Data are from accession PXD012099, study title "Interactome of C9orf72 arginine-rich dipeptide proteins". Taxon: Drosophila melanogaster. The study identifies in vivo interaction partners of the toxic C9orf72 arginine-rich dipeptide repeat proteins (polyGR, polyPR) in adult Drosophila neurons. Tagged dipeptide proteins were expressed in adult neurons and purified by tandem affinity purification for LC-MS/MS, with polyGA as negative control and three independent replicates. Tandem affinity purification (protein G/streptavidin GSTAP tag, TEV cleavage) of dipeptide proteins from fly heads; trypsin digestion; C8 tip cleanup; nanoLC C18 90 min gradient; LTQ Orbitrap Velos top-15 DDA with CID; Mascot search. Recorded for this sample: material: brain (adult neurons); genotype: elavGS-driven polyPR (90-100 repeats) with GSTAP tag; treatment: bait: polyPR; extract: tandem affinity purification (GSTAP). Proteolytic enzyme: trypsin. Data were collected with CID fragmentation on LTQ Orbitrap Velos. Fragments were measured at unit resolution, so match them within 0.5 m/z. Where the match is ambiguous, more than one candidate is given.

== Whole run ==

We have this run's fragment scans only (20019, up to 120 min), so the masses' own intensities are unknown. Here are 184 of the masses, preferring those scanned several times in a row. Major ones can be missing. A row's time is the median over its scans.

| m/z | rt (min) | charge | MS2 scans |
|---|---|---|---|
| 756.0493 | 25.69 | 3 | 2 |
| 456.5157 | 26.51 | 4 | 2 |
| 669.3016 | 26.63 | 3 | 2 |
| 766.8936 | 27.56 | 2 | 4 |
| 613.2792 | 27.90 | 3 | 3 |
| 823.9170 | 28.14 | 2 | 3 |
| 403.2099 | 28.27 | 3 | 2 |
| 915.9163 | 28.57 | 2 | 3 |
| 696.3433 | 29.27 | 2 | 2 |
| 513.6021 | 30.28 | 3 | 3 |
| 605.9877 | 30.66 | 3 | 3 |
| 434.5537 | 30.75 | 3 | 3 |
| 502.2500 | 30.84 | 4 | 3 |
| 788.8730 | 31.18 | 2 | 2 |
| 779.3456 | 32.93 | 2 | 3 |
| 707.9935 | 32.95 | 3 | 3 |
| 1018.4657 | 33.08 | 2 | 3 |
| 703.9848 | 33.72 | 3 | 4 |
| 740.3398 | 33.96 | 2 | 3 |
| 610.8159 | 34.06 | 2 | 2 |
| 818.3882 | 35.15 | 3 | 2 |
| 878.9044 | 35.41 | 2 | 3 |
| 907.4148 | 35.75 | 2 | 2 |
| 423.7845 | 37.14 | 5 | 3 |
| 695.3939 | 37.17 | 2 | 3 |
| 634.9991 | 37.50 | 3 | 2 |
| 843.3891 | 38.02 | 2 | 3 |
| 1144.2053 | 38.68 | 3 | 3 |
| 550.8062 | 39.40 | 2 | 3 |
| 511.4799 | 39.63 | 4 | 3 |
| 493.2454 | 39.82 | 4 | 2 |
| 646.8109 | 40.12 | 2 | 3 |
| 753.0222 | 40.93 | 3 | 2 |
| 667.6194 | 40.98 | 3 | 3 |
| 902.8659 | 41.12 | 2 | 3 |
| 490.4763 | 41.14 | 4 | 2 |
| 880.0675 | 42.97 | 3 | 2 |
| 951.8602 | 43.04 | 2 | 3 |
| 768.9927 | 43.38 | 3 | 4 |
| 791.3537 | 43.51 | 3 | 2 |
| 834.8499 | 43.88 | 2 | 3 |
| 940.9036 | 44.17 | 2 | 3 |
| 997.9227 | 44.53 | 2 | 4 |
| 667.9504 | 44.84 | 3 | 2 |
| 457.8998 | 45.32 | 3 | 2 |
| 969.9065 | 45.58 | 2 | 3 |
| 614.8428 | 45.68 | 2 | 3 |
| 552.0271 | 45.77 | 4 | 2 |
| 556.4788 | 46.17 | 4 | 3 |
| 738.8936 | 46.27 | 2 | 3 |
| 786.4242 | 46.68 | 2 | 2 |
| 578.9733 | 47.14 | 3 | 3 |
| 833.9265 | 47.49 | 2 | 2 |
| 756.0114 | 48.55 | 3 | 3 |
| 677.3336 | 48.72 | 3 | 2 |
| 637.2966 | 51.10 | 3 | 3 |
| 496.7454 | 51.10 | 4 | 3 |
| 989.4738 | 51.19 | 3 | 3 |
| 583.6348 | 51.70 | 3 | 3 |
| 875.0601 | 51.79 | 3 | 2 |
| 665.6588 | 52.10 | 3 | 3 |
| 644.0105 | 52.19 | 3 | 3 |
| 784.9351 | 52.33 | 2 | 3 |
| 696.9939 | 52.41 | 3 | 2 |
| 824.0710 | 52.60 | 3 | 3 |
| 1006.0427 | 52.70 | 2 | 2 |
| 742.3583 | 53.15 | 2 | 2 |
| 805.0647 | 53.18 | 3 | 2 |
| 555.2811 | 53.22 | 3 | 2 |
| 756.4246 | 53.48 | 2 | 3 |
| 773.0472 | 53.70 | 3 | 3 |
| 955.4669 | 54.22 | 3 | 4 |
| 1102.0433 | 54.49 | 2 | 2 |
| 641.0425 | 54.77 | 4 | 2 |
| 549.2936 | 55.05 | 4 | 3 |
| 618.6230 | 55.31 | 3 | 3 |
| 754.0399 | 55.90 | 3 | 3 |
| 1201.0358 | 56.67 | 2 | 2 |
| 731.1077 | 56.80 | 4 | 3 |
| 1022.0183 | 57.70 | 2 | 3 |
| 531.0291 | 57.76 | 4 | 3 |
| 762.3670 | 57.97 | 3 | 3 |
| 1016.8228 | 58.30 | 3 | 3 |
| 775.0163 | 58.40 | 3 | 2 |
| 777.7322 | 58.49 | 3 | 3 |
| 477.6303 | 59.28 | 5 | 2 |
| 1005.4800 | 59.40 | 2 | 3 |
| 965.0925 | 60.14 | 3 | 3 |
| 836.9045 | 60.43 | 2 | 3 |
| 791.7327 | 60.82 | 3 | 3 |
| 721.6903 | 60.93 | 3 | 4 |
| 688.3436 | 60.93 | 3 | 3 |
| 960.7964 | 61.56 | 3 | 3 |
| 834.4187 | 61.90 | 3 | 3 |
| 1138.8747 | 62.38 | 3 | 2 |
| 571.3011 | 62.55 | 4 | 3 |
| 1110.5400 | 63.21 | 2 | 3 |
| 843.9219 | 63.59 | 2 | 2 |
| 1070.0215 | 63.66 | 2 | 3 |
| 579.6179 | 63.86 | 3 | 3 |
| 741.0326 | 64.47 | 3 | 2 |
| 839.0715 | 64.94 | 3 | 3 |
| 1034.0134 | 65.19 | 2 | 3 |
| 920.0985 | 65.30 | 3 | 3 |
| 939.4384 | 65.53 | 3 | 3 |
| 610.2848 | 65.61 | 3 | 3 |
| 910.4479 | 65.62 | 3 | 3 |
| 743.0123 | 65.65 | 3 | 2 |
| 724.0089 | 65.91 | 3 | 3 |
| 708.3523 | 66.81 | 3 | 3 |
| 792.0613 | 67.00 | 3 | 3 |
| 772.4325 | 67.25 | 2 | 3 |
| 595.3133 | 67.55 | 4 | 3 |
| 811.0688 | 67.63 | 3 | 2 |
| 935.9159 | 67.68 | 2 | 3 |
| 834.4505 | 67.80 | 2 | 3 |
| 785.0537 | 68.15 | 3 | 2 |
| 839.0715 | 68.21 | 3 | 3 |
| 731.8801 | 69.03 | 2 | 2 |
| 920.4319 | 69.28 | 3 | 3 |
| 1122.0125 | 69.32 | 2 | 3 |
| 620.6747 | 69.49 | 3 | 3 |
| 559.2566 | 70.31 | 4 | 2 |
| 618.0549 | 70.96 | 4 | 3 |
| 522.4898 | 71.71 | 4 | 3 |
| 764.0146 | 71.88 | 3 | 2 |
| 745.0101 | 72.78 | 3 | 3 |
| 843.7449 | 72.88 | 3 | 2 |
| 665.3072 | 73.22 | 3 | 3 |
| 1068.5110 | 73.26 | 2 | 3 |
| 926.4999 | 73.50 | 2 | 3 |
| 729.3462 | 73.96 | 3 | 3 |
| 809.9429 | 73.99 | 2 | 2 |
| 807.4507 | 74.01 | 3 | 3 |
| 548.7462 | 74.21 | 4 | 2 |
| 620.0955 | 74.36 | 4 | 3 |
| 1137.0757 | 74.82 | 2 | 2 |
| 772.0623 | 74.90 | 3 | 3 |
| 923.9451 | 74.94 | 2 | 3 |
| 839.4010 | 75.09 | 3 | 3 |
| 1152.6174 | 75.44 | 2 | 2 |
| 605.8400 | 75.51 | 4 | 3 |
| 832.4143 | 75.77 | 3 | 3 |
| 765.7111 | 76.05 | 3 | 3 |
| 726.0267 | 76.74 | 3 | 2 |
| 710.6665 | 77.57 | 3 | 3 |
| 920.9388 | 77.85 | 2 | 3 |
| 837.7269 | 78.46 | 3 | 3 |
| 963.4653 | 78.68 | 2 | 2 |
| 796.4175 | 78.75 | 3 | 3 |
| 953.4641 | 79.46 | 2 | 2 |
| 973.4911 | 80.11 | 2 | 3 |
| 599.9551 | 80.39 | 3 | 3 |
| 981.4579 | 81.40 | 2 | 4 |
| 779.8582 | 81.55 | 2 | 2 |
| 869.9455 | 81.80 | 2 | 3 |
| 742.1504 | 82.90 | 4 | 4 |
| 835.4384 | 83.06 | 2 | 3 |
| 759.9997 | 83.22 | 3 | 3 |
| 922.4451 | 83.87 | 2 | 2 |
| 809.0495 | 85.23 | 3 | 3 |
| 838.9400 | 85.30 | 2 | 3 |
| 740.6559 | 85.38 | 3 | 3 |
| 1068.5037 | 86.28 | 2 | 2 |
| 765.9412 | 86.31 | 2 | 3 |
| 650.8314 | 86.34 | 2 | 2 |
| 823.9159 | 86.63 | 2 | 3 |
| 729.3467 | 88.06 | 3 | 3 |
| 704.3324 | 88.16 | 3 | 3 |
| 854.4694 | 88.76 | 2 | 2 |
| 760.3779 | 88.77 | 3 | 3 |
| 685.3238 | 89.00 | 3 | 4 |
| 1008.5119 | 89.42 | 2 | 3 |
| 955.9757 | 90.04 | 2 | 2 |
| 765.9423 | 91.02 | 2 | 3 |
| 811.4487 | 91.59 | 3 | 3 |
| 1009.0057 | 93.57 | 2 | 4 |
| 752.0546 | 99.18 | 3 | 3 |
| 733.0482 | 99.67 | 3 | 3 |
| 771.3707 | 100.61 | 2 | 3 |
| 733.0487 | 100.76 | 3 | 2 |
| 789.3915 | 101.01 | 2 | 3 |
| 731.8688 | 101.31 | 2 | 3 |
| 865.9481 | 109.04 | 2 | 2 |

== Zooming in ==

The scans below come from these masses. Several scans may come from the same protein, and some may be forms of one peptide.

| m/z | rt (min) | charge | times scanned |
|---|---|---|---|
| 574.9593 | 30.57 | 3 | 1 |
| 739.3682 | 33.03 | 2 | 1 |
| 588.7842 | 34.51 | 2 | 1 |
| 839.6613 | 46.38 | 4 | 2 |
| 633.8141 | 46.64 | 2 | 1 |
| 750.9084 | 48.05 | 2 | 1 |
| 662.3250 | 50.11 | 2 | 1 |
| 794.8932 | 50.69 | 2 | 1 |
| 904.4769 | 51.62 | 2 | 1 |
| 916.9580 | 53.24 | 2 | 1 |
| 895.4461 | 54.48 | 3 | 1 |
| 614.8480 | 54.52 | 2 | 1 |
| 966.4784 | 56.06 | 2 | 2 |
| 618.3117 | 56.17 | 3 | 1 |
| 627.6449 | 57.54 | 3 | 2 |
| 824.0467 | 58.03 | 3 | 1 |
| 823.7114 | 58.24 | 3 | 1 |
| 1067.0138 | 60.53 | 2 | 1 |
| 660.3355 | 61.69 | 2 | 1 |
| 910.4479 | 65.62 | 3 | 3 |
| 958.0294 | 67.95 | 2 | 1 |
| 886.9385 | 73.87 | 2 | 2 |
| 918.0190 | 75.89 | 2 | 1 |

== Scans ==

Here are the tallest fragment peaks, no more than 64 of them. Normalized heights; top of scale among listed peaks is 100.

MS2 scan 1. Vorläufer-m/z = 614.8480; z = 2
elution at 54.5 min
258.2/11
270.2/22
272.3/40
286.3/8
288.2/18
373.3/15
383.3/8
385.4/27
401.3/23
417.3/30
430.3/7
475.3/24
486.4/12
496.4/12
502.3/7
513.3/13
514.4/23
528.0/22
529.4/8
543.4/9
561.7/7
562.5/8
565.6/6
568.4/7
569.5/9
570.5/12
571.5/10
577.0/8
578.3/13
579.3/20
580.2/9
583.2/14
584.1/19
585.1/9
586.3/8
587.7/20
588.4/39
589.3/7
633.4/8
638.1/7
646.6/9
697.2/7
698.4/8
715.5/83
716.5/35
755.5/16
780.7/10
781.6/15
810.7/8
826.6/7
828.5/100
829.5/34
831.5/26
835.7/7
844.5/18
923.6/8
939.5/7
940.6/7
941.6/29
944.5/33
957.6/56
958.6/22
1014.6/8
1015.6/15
Explained peaks: 270.2 b3-H2O, 272.3 y2, 288.2 b3, 373.3 a4, 383.3 b4-H2O, 385.4 y3, 401.3 b4, 486.4 a5, 496.4 b5-H2O or y4-NH3, 513.3 y4, 514.4 b5, 528.0 y9²⁺, 562.5 y10-H2O²⁺, 715.5 y6, 826.6 b8-H2O, 828.5 y7, 829.5 y7 13C, 844.5 b8, 923.6 y8-H2O, 939.5 b9-H2O, 940.6 b9-NH3, 941.6 y8, 957.6 b9, 958.6 b9 13C
Peptide call: SSLILDSQLPR, confident, 99%
From: Titin (sls, Q9I7U4)

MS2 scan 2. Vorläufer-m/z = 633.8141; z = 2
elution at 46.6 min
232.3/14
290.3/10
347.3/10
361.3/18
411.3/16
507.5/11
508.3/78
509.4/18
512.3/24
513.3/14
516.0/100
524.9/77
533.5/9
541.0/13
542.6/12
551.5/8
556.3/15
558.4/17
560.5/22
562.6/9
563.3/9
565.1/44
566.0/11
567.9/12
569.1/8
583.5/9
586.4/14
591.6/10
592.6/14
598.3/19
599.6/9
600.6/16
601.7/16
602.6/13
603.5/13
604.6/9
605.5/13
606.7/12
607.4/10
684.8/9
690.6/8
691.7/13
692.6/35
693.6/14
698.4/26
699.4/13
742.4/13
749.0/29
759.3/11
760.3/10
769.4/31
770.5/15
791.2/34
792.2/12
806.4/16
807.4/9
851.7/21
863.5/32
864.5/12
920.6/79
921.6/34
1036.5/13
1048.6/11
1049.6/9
Explained peaks: 232.3 y2, 347.3 b3, 361.3 y3, 508.3 y4, 509.4 y4 13C, 516.0 y10-H2O²⁺, 524.9 y10²⁺, 560.5 y11²⁺, 692.6 y6, 693.6 y6 13C, 742.4 b8-NH3, 806.4 y7, 807.4 y7 13C, 863.5 y8, 864.5 y8 13C, 920.6 y9, 921.6 y9 13C, 1048.6 y10, 1049.6 y10 13C
Peptide call: FAQGGNALFEGR, confident, 99%
From: Titin (sls, Q9I7U4)

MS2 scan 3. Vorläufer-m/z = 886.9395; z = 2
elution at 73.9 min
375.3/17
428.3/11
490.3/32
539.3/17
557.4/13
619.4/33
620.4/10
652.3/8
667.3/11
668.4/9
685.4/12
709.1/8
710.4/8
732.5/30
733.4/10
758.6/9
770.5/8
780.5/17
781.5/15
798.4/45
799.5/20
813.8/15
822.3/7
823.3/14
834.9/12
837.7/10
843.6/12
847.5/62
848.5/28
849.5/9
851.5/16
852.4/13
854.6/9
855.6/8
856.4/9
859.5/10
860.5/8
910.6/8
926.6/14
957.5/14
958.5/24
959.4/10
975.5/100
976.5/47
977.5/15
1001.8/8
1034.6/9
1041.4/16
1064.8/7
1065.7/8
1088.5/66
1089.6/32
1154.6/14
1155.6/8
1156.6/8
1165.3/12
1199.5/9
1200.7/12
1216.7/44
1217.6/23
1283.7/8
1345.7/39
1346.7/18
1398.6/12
Explained peaks: 375.3 y3, 428.3 b5, 490.3 y4, 539.3 b6-H2O, 557.4 b6, 619.4 y5, 620.4 y5 13C, 667.3 b7-H2O, 685.4 b7, 732.5 y6, 733.4 y6 13C, 758.6 y13²⁺, 770.5 a8, 798.4 b8, 799.5 b8 13C, 847.5 y7, 848.5 y7 13C, 926.6 b9, 957.5 y8-H2O, 958.5 y8-NH3, 959.4 y8-NH3 13C, 975.5 y8, 976.5 y8 13C, 1041.4 b10, 1088.5 y9, 1089.6 y9 13C, 1154.6 b11, 1155.6 b11 13C, 1216.7 y10, 1217.6 y10 13C, 1283.7 b12, 1345.7 y11, 1346.7 y11 13C, 1398.6 b13
Peptide call: GAEGLEQIQDLEDSLR, confident, 99%
From: Titin (sls, Q9I7U4)

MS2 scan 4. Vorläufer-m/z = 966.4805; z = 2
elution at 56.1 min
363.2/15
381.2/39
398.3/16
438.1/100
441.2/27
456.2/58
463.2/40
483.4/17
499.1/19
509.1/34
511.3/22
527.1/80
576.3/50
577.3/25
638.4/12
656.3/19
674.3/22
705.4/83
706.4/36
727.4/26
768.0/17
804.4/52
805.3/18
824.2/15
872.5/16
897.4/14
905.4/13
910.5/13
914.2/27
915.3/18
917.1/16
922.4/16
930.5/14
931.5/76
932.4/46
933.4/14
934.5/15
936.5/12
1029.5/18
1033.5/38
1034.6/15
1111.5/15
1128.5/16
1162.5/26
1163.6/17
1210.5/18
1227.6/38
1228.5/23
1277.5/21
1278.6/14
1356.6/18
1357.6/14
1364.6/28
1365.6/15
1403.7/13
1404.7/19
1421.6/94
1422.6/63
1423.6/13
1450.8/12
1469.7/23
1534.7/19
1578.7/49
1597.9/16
Explained peaks: 381.2 b4-NH3, 398.3 b4, 463.2 y3, 483.4 a5, 511.3 b5, 576.3 y4, 577.3 y4 13C, 638.4 b7-NH3, 705.4 y5, 706.4 y5 13C, 768.0 y13²⁺, 804.4 y6, 805.3 y6 13C, 872.5 y15-H2O²⁺, 1033.5 y8, 1034.6 y8 13C, 1111.5 b11-NH3, 1128.5 b11, 1162.5 y9, 1163.6 y9 13C, 1210.5 b12-NH3, 1227.6 b12, 1228.5 b12 13C, 1277.5 y10, 1278.6 y10 13C, 1356.6 b13, 1357.6 b13 13C, 1364.6 y11, 1365.6 y11 13C, 1421.6 y12, 1422.6 y12 13C, 1469.7 b14, 1534.7 y13
Peptide call: AVNLIGSDETQVELQC[Carbamidomethyl]R, confident, 99%
From: Titin (sls, Q9I7U4)

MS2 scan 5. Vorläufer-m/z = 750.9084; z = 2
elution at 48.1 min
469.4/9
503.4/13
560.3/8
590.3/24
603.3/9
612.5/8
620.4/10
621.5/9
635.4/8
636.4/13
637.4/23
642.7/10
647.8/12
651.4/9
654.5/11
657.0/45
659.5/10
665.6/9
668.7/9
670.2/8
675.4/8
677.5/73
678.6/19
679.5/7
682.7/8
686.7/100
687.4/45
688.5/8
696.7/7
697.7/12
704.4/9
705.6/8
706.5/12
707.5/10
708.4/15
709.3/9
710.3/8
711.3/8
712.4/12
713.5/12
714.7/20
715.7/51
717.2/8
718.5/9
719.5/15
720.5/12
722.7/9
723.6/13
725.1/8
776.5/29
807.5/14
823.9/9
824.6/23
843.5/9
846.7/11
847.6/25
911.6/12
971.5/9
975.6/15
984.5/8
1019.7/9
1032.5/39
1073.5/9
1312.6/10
Explained peaks: 469.4 b5, 503.4 y4, 590.3 y5, 636.4 b7-H2O, 637.4 b7-NH3, 654.5 b7, 657.0 y13-H2O²⁺, 677.5 y6, 678.6 y6 13C, 708.4 b8-NH3, 709.3 b8-NH3 13C, 715.7 y14²⁺, 776.5 y7, 807.5 b9-NH3, 824.6 b9, 847.6 y8, 911.6 b10, 975.6 y9, 1032.5 y10
Peptide call: AVNALGQAVSSTNLR, confident, 99%
From: Titin (sls, Q9I7U4)

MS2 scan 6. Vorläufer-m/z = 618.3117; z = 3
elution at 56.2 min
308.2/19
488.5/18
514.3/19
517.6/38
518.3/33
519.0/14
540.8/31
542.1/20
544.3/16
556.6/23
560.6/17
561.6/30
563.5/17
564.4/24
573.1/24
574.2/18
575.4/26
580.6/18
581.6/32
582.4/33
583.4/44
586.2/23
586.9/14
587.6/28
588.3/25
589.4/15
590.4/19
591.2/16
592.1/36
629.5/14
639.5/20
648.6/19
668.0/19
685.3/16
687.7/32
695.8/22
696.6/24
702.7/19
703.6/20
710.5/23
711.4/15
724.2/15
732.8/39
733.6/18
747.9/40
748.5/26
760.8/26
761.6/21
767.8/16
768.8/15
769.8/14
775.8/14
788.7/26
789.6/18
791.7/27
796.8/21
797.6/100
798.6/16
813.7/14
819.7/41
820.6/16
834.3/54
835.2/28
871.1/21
Explained peaks: none made
Peptide call: none found

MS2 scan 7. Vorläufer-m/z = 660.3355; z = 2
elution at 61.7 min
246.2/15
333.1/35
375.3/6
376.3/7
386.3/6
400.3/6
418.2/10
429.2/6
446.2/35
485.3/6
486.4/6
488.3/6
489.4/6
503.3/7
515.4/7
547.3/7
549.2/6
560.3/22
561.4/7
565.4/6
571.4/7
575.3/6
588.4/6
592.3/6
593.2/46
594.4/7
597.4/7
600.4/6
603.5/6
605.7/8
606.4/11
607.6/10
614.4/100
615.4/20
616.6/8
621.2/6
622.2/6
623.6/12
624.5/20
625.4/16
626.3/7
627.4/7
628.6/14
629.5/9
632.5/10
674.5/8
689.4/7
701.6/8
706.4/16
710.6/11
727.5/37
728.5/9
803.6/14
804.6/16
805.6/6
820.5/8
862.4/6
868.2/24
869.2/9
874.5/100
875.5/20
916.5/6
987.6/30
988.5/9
Explained peaks: 333.1 b2, 375.3 y3, 418.2 a3, 446.2 b3 or y4, 575.3 b4-H2O, 593.2 b4, 594.4 b4 13C, 597.4 y6-NH3, 614.4 y6, 615.4 y6 13C, 706.4 b5, 727.5 y7, 728.5 y7 13C, 803.6 b6, 874.5 y8 or b7, 987.6 y9, 988.5 y9 13C
Peptide call: [Carbamidomethyl]-C[Carbamidomethyl]DIFIPAAVEK, tentative, 45%; alternatively C[Carbamidomethyl]D[Carbamidomethyl]IFIPAAVEK, doubtful, 30%
The doubt is over which residue is modified.
From: Glutamate dehydrogenase, mitochondrial (Gdh, P54385), if the peptide is right

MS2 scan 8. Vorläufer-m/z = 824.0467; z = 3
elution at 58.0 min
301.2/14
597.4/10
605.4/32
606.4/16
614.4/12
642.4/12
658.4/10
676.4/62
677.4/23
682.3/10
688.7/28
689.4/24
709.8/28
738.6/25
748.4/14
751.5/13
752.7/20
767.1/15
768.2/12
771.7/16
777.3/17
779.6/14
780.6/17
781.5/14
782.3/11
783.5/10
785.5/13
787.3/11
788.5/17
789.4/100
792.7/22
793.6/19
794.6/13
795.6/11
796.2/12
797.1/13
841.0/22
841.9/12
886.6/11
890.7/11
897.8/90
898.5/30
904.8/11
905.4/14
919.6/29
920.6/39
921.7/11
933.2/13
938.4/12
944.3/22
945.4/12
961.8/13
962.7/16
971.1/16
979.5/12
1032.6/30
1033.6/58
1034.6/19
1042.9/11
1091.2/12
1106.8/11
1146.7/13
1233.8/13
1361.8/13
Explained peaks: 605.4 y6, 606.4 y6 13C, 658.4 y7-H2O, 676.4 y7, 677.4 y7 13C, 682.3 y13²⁺, 789.4 y8, 841.0 b15²⁺, 886.6 y9-NH3, 897.8 b16²⁺, 920.6 y16²⁺, 933.2 b17²⁺, 961.8 b18²⁺, 1033.6 y19-H2O²⁺, 1042.9 y19²⁺
Peptide call: VTANDAGWYQC[Carbamidomethyl]TAQNIAGSTANR selected as M+1, leaning, 80%; alternatively VTANDAGWYQC[Carbamidomethyl]TAQN[Deamidated]IAGSTANR, doubtful, 10%
Deamidation and a 13C precursor both add about 1 Da.
From: Titin (sls, Q9I7U4)

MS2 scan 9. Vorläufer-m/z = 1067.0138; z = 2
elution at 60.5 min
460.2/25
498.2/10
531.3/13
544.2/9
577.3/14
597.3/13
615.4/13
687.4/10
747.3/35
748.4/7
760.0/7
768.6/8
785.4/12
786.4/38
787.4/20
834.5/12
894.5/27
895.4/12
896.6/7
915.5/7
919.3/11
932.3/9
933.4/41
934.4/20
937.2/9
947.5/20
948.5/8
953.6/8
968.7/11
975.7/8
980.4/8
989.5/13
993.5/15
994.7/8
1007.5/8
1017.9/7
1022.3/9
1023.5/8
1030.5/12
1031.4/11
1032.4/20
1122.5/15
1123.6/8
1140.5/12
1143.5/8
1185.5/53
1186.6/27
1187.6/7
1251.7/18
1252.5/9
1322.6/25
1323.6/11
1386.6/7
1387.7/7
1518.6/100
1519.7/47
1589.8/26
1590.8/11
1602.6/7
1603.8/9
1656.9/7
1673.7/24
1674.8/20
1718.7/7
Explained peaks: 460.2 y4, 531.3 y5, 544.2 b5, 597.3 b6-H2O, 615.4 b6, 747.3 y7, 748.4 y7 13C, 760.0 y14²⁺, 786.4 y15-H2O²⁺, 894.5 y8 or y17-H2O²⁺, 993.5 y9, 1122.5 y10, 1123.6 y10 13C, 1140.5 b11, 1251.7 y11, 1252.5 y11 13C, 1322.6 y12, 1323.6 y12 13C, 1386.6 b13, 1387.7 b13 13C, 1518.6 y14, 1519.7 y14 13C, 1589.8 y15, 1590.8 y15 13C, 1602.6 b15, 1603.8 b15 13C, 1673.7 b16, 1674.8 b16 13C, 1718.7 y16
Peptide call: VVESEAPVAEEVFSEAPESK, confident, 99%
From: Titin (sls, Q9I7U4)

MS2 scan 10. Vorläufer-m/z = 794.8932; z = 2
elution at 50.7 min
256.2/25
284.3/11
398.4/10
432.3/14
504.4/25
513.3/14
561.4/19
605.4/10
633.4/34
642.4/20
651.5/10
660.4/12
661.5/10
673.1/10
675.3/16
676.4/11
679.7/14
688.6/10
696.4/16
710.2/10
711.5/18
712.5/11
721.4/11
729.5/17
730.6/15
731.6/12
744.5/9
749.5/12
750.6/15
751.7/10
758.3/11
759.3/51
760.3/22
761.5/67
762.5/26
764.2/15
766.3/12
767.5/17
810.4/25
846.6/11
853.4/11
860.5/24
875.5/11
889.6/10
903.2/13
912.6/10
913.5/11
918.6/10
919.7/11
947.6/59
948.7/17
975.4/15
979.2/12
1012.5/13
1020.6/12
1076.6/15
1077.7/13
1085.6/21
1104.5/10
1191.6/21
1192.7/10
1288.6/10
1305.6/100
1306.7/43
Explained peaks: 256.2 a2, 284.3 b2, 398.4 b3, 504.4 y4, 513.3 b4, 633.4 y5, 642.4 b5, 711.5 b6-H2O, 712.5 b6-H2O 13C, 729.5 b6, 744.5 y6-NH3, 761.5 y6, 762.5 y6 13C, 810.4 b7-H2O, 860.5 y7, 947.6 y8, 948.7 y8 13C, 1076.6 y9, 1077.7 y9 13C, 1085.6 b9, 1191.6 y10, 1192.7 y10 13C, 1288.6 y11-NH3, 1305.6 y11, 1306.7 y11 13C
Peptide call: [Carbamidomethyl]-IINDESVQESLER, fairly confident, 85%
From: Glutamate dehydrogenase, mitochondrial (Gdh, P54385)

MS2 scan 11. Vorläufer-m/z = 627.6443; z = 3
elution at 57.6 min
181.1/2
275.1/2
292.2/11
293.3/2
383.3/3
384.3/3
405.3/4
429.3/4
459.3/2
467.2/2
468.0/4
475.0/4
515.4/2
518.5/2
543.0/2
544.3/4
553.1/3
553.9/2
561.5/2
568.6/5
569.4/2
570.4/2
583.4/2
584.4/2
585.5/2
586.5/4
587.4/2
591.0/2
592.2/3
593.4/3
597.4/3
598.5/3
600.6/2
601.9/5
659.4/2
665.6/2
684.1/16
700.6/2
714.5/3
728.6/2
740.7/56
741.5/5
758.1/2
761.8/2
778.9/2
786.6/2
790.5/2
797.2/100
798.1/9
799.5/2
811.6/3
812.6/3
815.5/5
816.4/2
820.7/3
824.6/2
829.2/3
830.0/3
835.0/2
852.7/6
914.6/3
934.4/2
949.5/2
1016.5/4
Explained peaks: none made
Peptide call: unidentified

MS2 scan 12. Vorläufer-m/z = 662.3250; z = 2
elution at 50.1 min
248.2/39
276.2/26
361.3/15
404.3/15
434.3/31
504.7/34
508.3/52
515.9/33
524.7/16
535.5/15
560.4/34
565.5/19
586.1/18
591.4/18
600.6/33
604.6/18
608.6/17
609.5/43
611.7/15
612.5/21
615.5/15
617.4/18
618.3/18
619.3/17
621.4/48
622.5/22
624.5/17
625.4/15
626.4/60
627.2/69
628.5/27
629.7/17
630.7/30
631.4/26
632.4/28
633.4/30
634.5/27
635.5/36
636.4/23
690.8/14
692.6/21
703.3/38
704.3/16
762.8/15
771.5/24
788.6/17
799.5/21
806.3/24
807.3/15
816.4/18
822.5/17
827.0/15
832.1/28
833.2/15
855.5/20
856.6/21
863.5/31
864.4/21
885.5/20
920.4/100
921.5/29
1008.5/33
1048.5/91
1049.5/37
Against scan 2, this peptide measures about 57.02 Da heavier. Recurring here: scan 2's y3, y4, y7, y8, y9, y10 and y11²⁺. Moved by the same mass: scan 2's b3 to 404.3.
Explained peaks: 248.2 a2, 276.2 b2, 361.3 y3, 404.3 b3, 508.3 y4, 560.4 y11²⁺, 621.4 y5, 622.5 y5 13C, 632.4 b6, 703.3 b7, 704.3 b7 13C, 806.3 y7, 807.3 y7 13C, 816.4 b8, 863.5 y8, 864.4 y8 13C, 920.4 y9, 921.5 y9 13C, 1048.5 y10, 1049.5 y10 13C
Peptide call: [Carbamidomethyl]-FAQGGNALFEGR, leaning, 80%
From: Titin (sls, Q9I7U4), if the peptide is right

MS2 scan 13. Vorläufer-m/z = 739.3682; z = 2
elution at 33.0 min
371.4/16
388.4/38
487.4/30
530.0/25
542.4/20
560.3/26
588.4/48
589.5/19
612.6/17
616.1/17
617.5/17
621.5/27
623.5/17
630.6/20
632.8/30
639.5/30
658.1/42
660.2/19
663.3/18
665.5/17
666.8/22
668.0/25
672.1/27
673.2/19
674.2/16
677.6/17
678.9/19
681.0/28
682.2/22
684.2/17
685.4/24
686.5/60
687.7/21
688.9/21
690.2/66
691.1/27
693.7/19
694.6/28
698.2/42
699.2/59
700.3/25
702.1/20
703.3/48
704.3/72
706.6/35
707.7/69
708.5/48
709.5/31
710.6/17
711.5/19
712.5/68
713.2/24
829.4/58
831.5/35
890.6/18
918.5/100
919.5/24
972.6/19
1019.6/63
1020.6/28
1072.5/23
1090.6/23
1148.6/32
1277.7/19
Explained peaks: 388.4 y3, 487.4 y4, 542.4 b5-H2O, 560.3 b5, 588.4 y5, 589.5 y5 13C, 639.5 y11²⁺, 690.2 y12²⁺, 831.5 y7, 918.5 y8, 919.5 y8 13C, 1019.6 y9, 1020.6 y9 13C, 1072.5 b10-H2O, 1090.6 b10, 1148.6 y10, 1277.7 y11
Peptide call: VTEETSDQTVQLK, fairly confident, 90%
From: a variant or close relative of Titin (sls, Q9I7U4)

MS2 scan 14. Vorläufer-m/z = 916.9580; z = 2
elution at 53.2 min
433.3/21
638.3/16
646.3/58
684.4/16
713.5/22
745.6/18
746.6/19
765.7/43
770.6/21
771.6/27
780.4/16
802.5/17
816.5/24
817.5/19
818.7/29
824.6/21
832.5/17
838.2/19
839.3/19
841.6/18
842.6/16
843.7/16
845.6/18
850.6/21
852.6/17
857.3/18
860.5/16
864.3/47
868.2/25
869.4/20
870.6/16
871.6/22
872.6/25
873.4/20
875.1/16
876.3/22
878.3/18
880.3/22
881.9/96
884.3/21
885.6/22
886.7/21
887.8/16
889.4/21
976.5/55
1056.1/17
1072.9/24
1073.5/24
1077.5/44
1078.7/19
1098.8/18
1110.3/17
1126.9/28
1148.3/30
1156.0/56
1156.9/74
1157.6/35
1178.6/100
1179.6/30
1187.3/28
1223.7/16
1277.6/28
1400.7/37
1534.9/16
Explained peaks: 433.3 y4, 638.3 b7-NH3, 646.3 y6, 816.5 y8, 824.6 y16²⁺, 976.5 y9, 1077.5 y10, 1078.7 y10 13C, 1178.6 y11, 1179.6 y11 13C, 1277.6 y12, 1400.7 b14, 1534.9 y15
Peptide call: NAIGEAVTTC[Carbamidomethyl]AVNVTANK, confident, 99%
From: Titin (sls, Q9I7U4)

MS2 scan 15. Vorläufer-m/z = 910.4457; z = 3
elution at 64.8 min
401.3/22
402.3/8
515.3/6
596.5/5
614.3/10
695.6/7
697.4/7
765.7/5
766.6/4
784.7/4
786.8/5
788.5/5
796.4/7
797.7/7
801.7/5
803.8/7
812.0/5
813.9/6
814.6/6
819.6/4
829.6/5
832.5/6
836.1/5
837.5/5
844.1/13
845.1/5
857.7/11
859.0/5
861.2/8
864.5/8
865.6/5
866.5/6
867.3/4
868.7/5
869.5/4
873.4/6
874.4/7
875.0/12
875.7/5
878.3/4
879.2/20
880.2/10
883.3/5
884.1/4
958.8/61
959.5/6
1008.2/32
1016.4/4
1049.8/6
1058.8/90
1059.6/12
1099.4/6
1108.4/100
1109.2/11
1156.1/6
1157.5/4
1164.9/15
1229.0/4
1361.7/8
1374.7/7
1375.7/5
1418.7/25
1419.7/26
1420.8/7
Explained peaks: 401.3 y3-H2O, 596.5 b6-H2O, 614.3 b6, 695.6 y5, 697.4 b7-H2O, 796.4 b8-H2O, 832.5 y6, 844.1 y14²⁺, 958.8 y16²⁺, 1008.2 y17²⁺, 1058.8 y18²⁺, 1108.4 y19²⁺, 1164.9 y20²⁺, 1229.0 y21²⁺
Peptide call: SGEQIVTVTQNEAGLEQIHYLEDR, fairly confident, 90%
From: Titin (sls, Q9I7U4)

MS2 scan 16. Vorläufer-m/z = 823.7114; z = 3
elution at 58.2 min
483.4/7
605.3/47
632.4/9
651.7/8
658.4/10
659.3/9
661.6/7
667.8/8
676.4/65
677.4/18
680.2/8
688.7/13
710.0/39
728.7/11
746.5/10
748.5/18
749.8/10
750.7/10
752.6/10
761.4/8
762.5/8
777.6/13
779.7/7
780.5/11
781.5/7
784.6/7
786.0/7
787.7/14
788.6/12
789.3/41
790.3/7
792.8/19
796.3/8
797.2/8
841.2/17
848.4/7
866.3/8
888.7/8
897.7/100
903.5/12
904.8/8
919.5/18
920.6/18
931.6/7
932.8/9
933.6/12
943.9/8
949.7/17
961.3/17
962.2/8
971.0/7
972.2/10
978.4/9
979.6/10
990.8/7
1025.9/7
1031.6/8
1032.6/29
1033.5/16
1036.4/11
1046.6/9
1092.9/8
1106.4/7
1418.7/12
Explained peaks: 605.3 y6, 658.4 y7-H2O, 676.4 y7, 677.4 y7 13C, 746.5 y14²⁺, 789.3 y8, 790.3 y8 13C, 841.2 b15²⁺, 888.7 b16-H2O²⁺, 897.7 b16²⁺, 903.5 y9, 932.8 b17²⁺, 949.7 y17²⁺, 978.4 b9, 1031.6 y10, 1046.6 b20-H2O²⁺, 1106.4 b10
Peptide call: VTANDAGWYQC[Carbamidomethyl]TAQNIAGSTANR, fairly confident, 90%
From: Titin (sls, Q9I7U4)

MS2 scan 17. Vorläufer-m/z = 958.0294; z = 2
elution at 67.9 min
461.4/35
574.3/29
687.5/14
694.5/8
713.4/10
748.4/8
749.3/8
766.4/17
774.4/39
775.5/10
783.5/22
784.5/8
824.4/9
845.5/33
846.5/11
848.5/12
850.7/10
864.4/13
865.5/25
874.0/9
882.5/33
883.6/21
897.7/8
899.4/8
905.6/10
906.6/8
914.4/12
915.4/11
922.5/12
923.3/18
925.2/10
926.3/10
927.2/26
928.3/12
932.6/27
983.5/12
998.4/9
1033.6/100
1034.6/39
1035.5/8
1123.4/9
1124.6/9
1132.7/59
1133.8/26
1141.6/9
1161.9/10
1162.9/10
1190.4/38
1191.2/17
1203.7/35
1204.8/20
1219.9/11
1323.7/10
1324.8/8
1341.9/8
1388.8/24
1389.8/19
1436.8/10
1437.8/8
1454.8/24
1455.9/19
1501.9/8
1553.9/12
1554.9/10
Explained peaks: 461.4 y4, 574.3 y5, 687.5 y6, 766.4 b8-NH3, 774.4 y7, 775.5 y7 13C, 783.5 b8, 784.5 b8 13C, 845.5 y8, 846.5 y8 13C, 864.4 b9-H2O, 865.5 b9-NH3, 882.5 b9, 883.6 b9 13C, 922.5 y18²⁺, 932.6 y9, 983.5 b10, 1033.6 y10, 1034.6 y10 13C, 1132.7 y11, 1133.8 y11 13C, 1141.6 b12, 1203.7 y12, 1204.8 y12 13C, 1323.7 b14-H2O, 1324.8 b14-H2O 13C, 1341.9 b14, 1388.8 y14, 1389.8 y14 13C, 1436.8 b15-H2O, 1454.8 b15, 1455.9 b15 13C, 1501.9 y15, 1553.9 b16, 1554.9 b16 13C
Peptide call: AVNELGQAVTSASLIVQSK, confident, 99%
From: Titin (sls, Q9I7U4)

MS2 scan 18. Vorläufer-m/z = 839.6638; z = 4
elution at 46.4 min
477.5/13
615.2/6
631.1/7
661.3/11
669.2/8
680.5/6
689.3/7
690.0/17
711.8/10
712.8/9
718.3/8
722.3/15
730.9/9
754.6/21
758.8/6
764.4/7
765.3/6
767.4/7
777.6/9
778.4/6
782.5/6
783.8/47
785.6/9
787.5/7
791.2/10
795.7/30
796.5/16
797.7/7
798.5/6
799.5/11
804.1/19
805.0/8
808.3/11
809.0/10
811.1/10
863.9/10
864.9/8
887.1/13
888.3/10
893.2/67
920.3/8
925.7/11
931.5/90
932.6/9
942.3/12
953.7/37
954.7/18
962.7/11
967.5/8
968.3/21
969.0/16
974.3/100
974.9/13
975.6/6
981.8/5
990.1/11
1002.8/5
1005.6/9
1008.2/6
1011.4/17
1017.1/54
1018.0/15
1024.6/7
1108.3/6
Explained peaks: 477.5 y8²⁺, 615.2 y5, 754.6 y20³⁺, 767.4 b7, 783.8 y21³⁺, 863.9 y23³⁺, 893.2 y24³⁺, 931.5 y25³⁺, 953.7 y8, 954.7 y8 13C, 974.3 y26³⁺, 990.1 b17²⁺, 1002.8 y18²⁺, 1017.1 y27³⁺, 1024.6 y9
Peptide call: SGYEQDSQLSQELDRNQGPAQAPQISQKPR, confident, 99%
From: Titin (sls, Q9I7U4)

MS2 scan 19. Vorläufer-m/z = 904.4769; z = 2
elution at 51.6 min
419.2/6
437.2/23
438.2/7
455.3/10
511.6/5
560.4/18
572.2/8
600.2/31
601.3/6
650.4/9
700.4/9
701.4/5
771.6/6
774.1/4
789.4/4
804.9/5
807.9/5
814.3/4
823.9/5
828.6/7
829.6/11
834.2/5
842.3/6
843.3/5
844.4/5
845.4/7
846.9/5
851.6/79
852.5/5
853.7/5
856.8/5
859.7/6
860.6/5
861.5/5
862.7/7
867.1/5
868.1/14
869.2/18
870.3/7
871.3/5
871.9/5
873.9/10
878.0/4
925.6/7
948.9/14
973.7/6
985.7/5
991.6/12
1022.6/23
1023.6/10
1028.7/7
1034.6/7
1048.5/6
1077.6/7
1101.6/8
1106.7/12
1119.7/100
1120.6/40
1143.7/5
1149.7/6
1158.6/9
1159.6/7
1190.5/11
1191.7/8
Explained peaks: 437.2 b4-H2O, 455.3 b4, 560.4 y10²⁺, 600.2 b5-H2O, 700.4 y6, 701.4 y6 13C, 828.6 y7, 925.6 y8, 1022.6 y9, 1023.6 y9 13C, 1101.6 y10-H2O, 1119.7 y10, 1120.6 y10 13C
Peptide call: [Gln->pyro-Glu]-QLETYAPPPKPVVEEK, fairly confident, 90%
From: Titin (sls, Q9I7U4)

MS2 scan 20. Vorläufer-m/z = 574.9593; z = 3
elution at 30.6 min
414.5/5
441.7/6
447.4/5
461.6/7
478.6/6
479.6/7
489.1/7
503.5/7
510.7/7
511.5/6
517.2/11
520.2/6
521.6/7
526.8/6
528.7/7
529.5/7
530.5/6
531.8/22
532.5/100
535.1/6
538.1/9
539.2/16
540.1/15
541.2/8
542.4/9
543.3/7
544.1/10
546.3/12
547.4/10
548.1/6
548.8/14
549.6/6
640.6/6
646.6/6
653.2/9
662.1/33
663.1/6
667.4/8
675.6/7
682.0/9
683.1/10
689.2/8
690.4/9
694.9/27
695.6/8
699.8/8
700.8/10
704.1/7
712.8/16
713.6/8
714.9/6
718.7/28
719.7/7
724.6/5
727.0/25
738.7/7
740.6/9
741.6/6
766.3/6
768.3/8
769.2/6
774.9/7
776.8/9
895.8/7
Explained peaks: 517.2 b9²⁺ or y13³⁺, 538.1 b5, 546.3 y14³⁺, 662.1 y11²⁺, 667.4 b6, 682.0 b12²⁺, 690.4 y6, 718.7 y12²⁺, 768.3 b7
Peptide call: SSIIHETQHEEALTK, confident, 99%
From: Titin (sls, Q9I7U4)

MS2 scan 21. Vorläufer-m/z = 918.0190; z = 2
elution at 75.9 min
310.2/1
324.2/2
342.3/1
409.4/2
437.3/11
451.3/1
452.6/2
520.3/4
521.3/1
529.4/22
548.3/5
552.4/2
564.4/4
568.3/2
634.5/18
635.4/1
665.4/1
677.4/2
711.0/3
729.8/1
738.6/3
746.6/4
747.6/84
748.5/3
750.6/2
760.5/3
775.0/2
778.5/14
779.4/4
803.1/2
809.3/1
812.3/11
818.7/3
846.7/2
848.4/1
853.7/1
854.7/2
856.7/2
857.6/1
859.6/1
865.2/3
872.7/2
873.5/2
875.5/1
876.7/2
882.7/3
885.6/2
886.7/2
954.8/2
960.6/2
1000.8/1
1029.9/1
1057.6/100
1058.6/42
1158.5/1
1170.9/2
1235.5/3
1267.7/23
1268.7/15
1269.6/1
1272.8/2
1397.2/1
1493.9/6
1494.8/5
Explained peaks: 324.2 b3-H2O, 451.3 y3, 520.3 y9-H2O²⁺, 529.4 y9²⁺, 564.4 y4, 568.3 b5, 634.5 y11²⁺, 677.4 y5, 738.6 y13-H2O²⁺, 747.6 y13²⁺, 750.6 a7, 760.5 b7-H2O, 778.5 b7, 779.4 b7 13C, 812.3 y14²⁺, 875.5 b8, 960.6 y8, 1057.6 y9, 1058.6 y9 13C, 1267.7 y11, 1268.7 y11 13C, 1493.9 y13, 1494.8 y13 13C
Peptide call: VIEPEPIPGPEIIYLR, confident, 99%
From: Titin (sls, Q9I7U4)

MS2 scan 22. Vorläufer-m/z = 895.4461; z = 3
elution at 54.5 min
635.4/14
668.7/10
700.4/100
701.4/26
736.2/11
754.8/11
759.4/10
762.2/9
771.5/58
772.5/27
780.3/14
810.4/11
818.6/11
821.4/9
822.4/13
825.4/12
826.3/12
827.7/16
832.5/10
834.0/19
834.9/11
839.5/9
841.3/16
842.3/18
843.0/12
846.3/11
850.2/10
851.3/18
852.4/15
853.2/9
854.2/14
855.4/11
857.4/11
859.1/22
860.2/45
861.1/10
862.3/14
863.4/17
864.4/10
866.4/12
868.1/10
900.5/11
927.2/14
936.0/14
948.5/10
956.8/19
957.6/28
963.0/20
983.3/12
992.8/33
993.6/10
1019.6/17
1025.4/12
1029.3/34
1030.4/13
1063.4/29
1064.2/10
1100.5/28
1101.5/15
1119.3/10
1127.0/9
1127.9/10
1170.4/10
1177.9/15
Explained peaks: 700.4 y6, 701.4 y6 13C, 759.4 b7, 771.5 y7, 772.5 y7 13C, 834.0 y15²⁺, 900.5 y8, 963.0 y17²⁺, 992.8 b18²⁺, 1019.6 y18²⁺, 1029.3 y9, 1030.4 y9 13C, 1100.5 y10, 1101.5 y10 13C
Peptide call: ISETQSIEEKPIEVAEEAPEETPK selected as M+1, confident, 99%
From: Titin (sls, Q9I7U4)

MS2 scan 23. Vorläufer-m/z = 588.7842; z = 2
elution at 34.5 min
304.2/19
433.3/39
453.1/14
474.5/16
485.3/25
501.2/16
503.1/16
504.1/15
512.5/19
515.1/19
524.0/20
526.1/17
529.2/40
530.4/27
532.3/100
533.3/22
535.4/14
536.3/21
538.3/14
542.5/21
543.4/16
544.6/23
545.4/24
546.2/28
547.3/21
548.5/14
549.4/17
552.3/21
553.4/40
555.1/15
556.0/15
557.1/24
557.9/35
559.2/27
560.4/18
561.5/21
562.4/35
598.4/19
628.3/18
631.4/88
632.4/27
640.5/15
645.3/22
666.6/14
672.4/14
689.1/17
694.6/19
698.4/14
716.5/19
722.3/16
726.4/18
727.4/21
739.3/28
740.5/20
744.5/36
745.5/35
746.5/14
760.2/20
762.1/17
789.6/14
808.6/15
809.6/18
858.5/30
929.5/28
Explained peaks: 304.2 y2, 433.3 y3, 529.2 b5-NH3, 532.3 y4, 533.3 y4 13C, 546.2 b5, 628.3 b6-NH3, 631.4 y5, 632.4 y5 13C, 645.3 b6, 726.4 b7-H2O or y6-H2O, 727.4 b7-NH3 or y6-NH3, 744.5 y6, 858.5 y7, 929.5 y8
Peptide call: C[Carbamidomethyl]SANLVVEER, fairly confident, 90%
From: Titin (sls, Q9I7U4)

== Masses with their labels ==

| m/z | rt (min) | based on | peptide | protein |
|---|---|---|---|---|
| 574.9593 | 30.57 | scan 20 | SSIIHETQHEEALTK | sls |
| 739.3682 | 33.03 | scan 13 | VTEETSDQTVQLK | a variant or close relative of sls |
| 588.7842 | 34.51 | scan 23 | C[Carbamidomethyl]SANLVVEER | sls |
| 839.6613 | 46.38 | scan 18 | SGYEQDSQLSQELDRNQGPAQAPQISQKPR | sls |
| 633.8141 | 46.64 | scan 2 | FAQGGNALFEGR | sls |
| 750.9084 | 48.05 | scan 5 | AVNALGQAVSSTNLR | sls |
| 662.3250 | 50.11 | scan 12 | [Carbamidomethyl]-FAQGGNALFEGR (uncertain) | sls, if the peptide is right |
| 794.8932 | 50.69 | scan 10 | [Carbamidomethyl]-IINDESVQESLER | Gdh |
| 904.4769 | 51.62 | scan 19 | [Gln->pyro-Glu]-QLETYAPPPKPVVEEK | sls |
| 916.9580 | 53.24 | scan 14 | NAIGEAVTTC[Carbamidomethyl]AVNVTANK | sls |
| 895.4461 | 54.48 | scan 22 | ISETQSIEEKPIEVAEEAPEETPK selected as M+1 | sls |
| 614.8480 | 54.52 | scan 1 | SSLILDSQLPR | sls |
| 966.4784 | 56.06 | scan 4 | AVNLIGSDETQVELQC[Carbamidomethyl]R | sls |
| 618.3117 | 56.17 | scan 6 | unlabelled | - |
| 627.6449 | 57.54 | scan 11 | unlabelled | - |
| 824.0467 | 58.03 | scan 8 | VTANDAGWYQC[Carbamidomethyl]TAQNIAGSTANR selected as M+1 (uncertain) | sls |
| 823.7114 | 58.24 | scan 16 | VTANDAGWYQC[Carbamidomethyl]TAQNIAGSTANR | sls |
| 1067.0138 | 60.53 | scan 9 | VVESEAPVAEEVFSEAPESK | sls |
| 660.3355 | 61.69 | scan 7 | [Carbamidomethyl]-C[Carbamidomethyl]DIFIPAAVEK (only a guess) | Gdh, if the peptide is right |
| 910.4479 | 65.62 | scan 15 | SGEQIVTVTQNEAGLEQIHYLEDR | sls |
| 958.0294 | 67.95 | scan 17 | AVNELGQAVTSASLIVQSK | sls |
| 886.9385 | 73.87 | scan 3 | GAEGLEQIQDLEDSLR | sls |
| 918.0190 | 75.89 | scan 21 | VIEPEPIPGPEIIYLR | sls |

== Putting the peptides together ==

- Scans 1, 2, 3, 4, 5, 8, 9, 13, 14, 15, 16, 17, 18, 19, 20, 21, 22 and 23: 17 peptides of Titin (sls, Q9I7U4) or of its close relatives. Scan 12 may belong here too.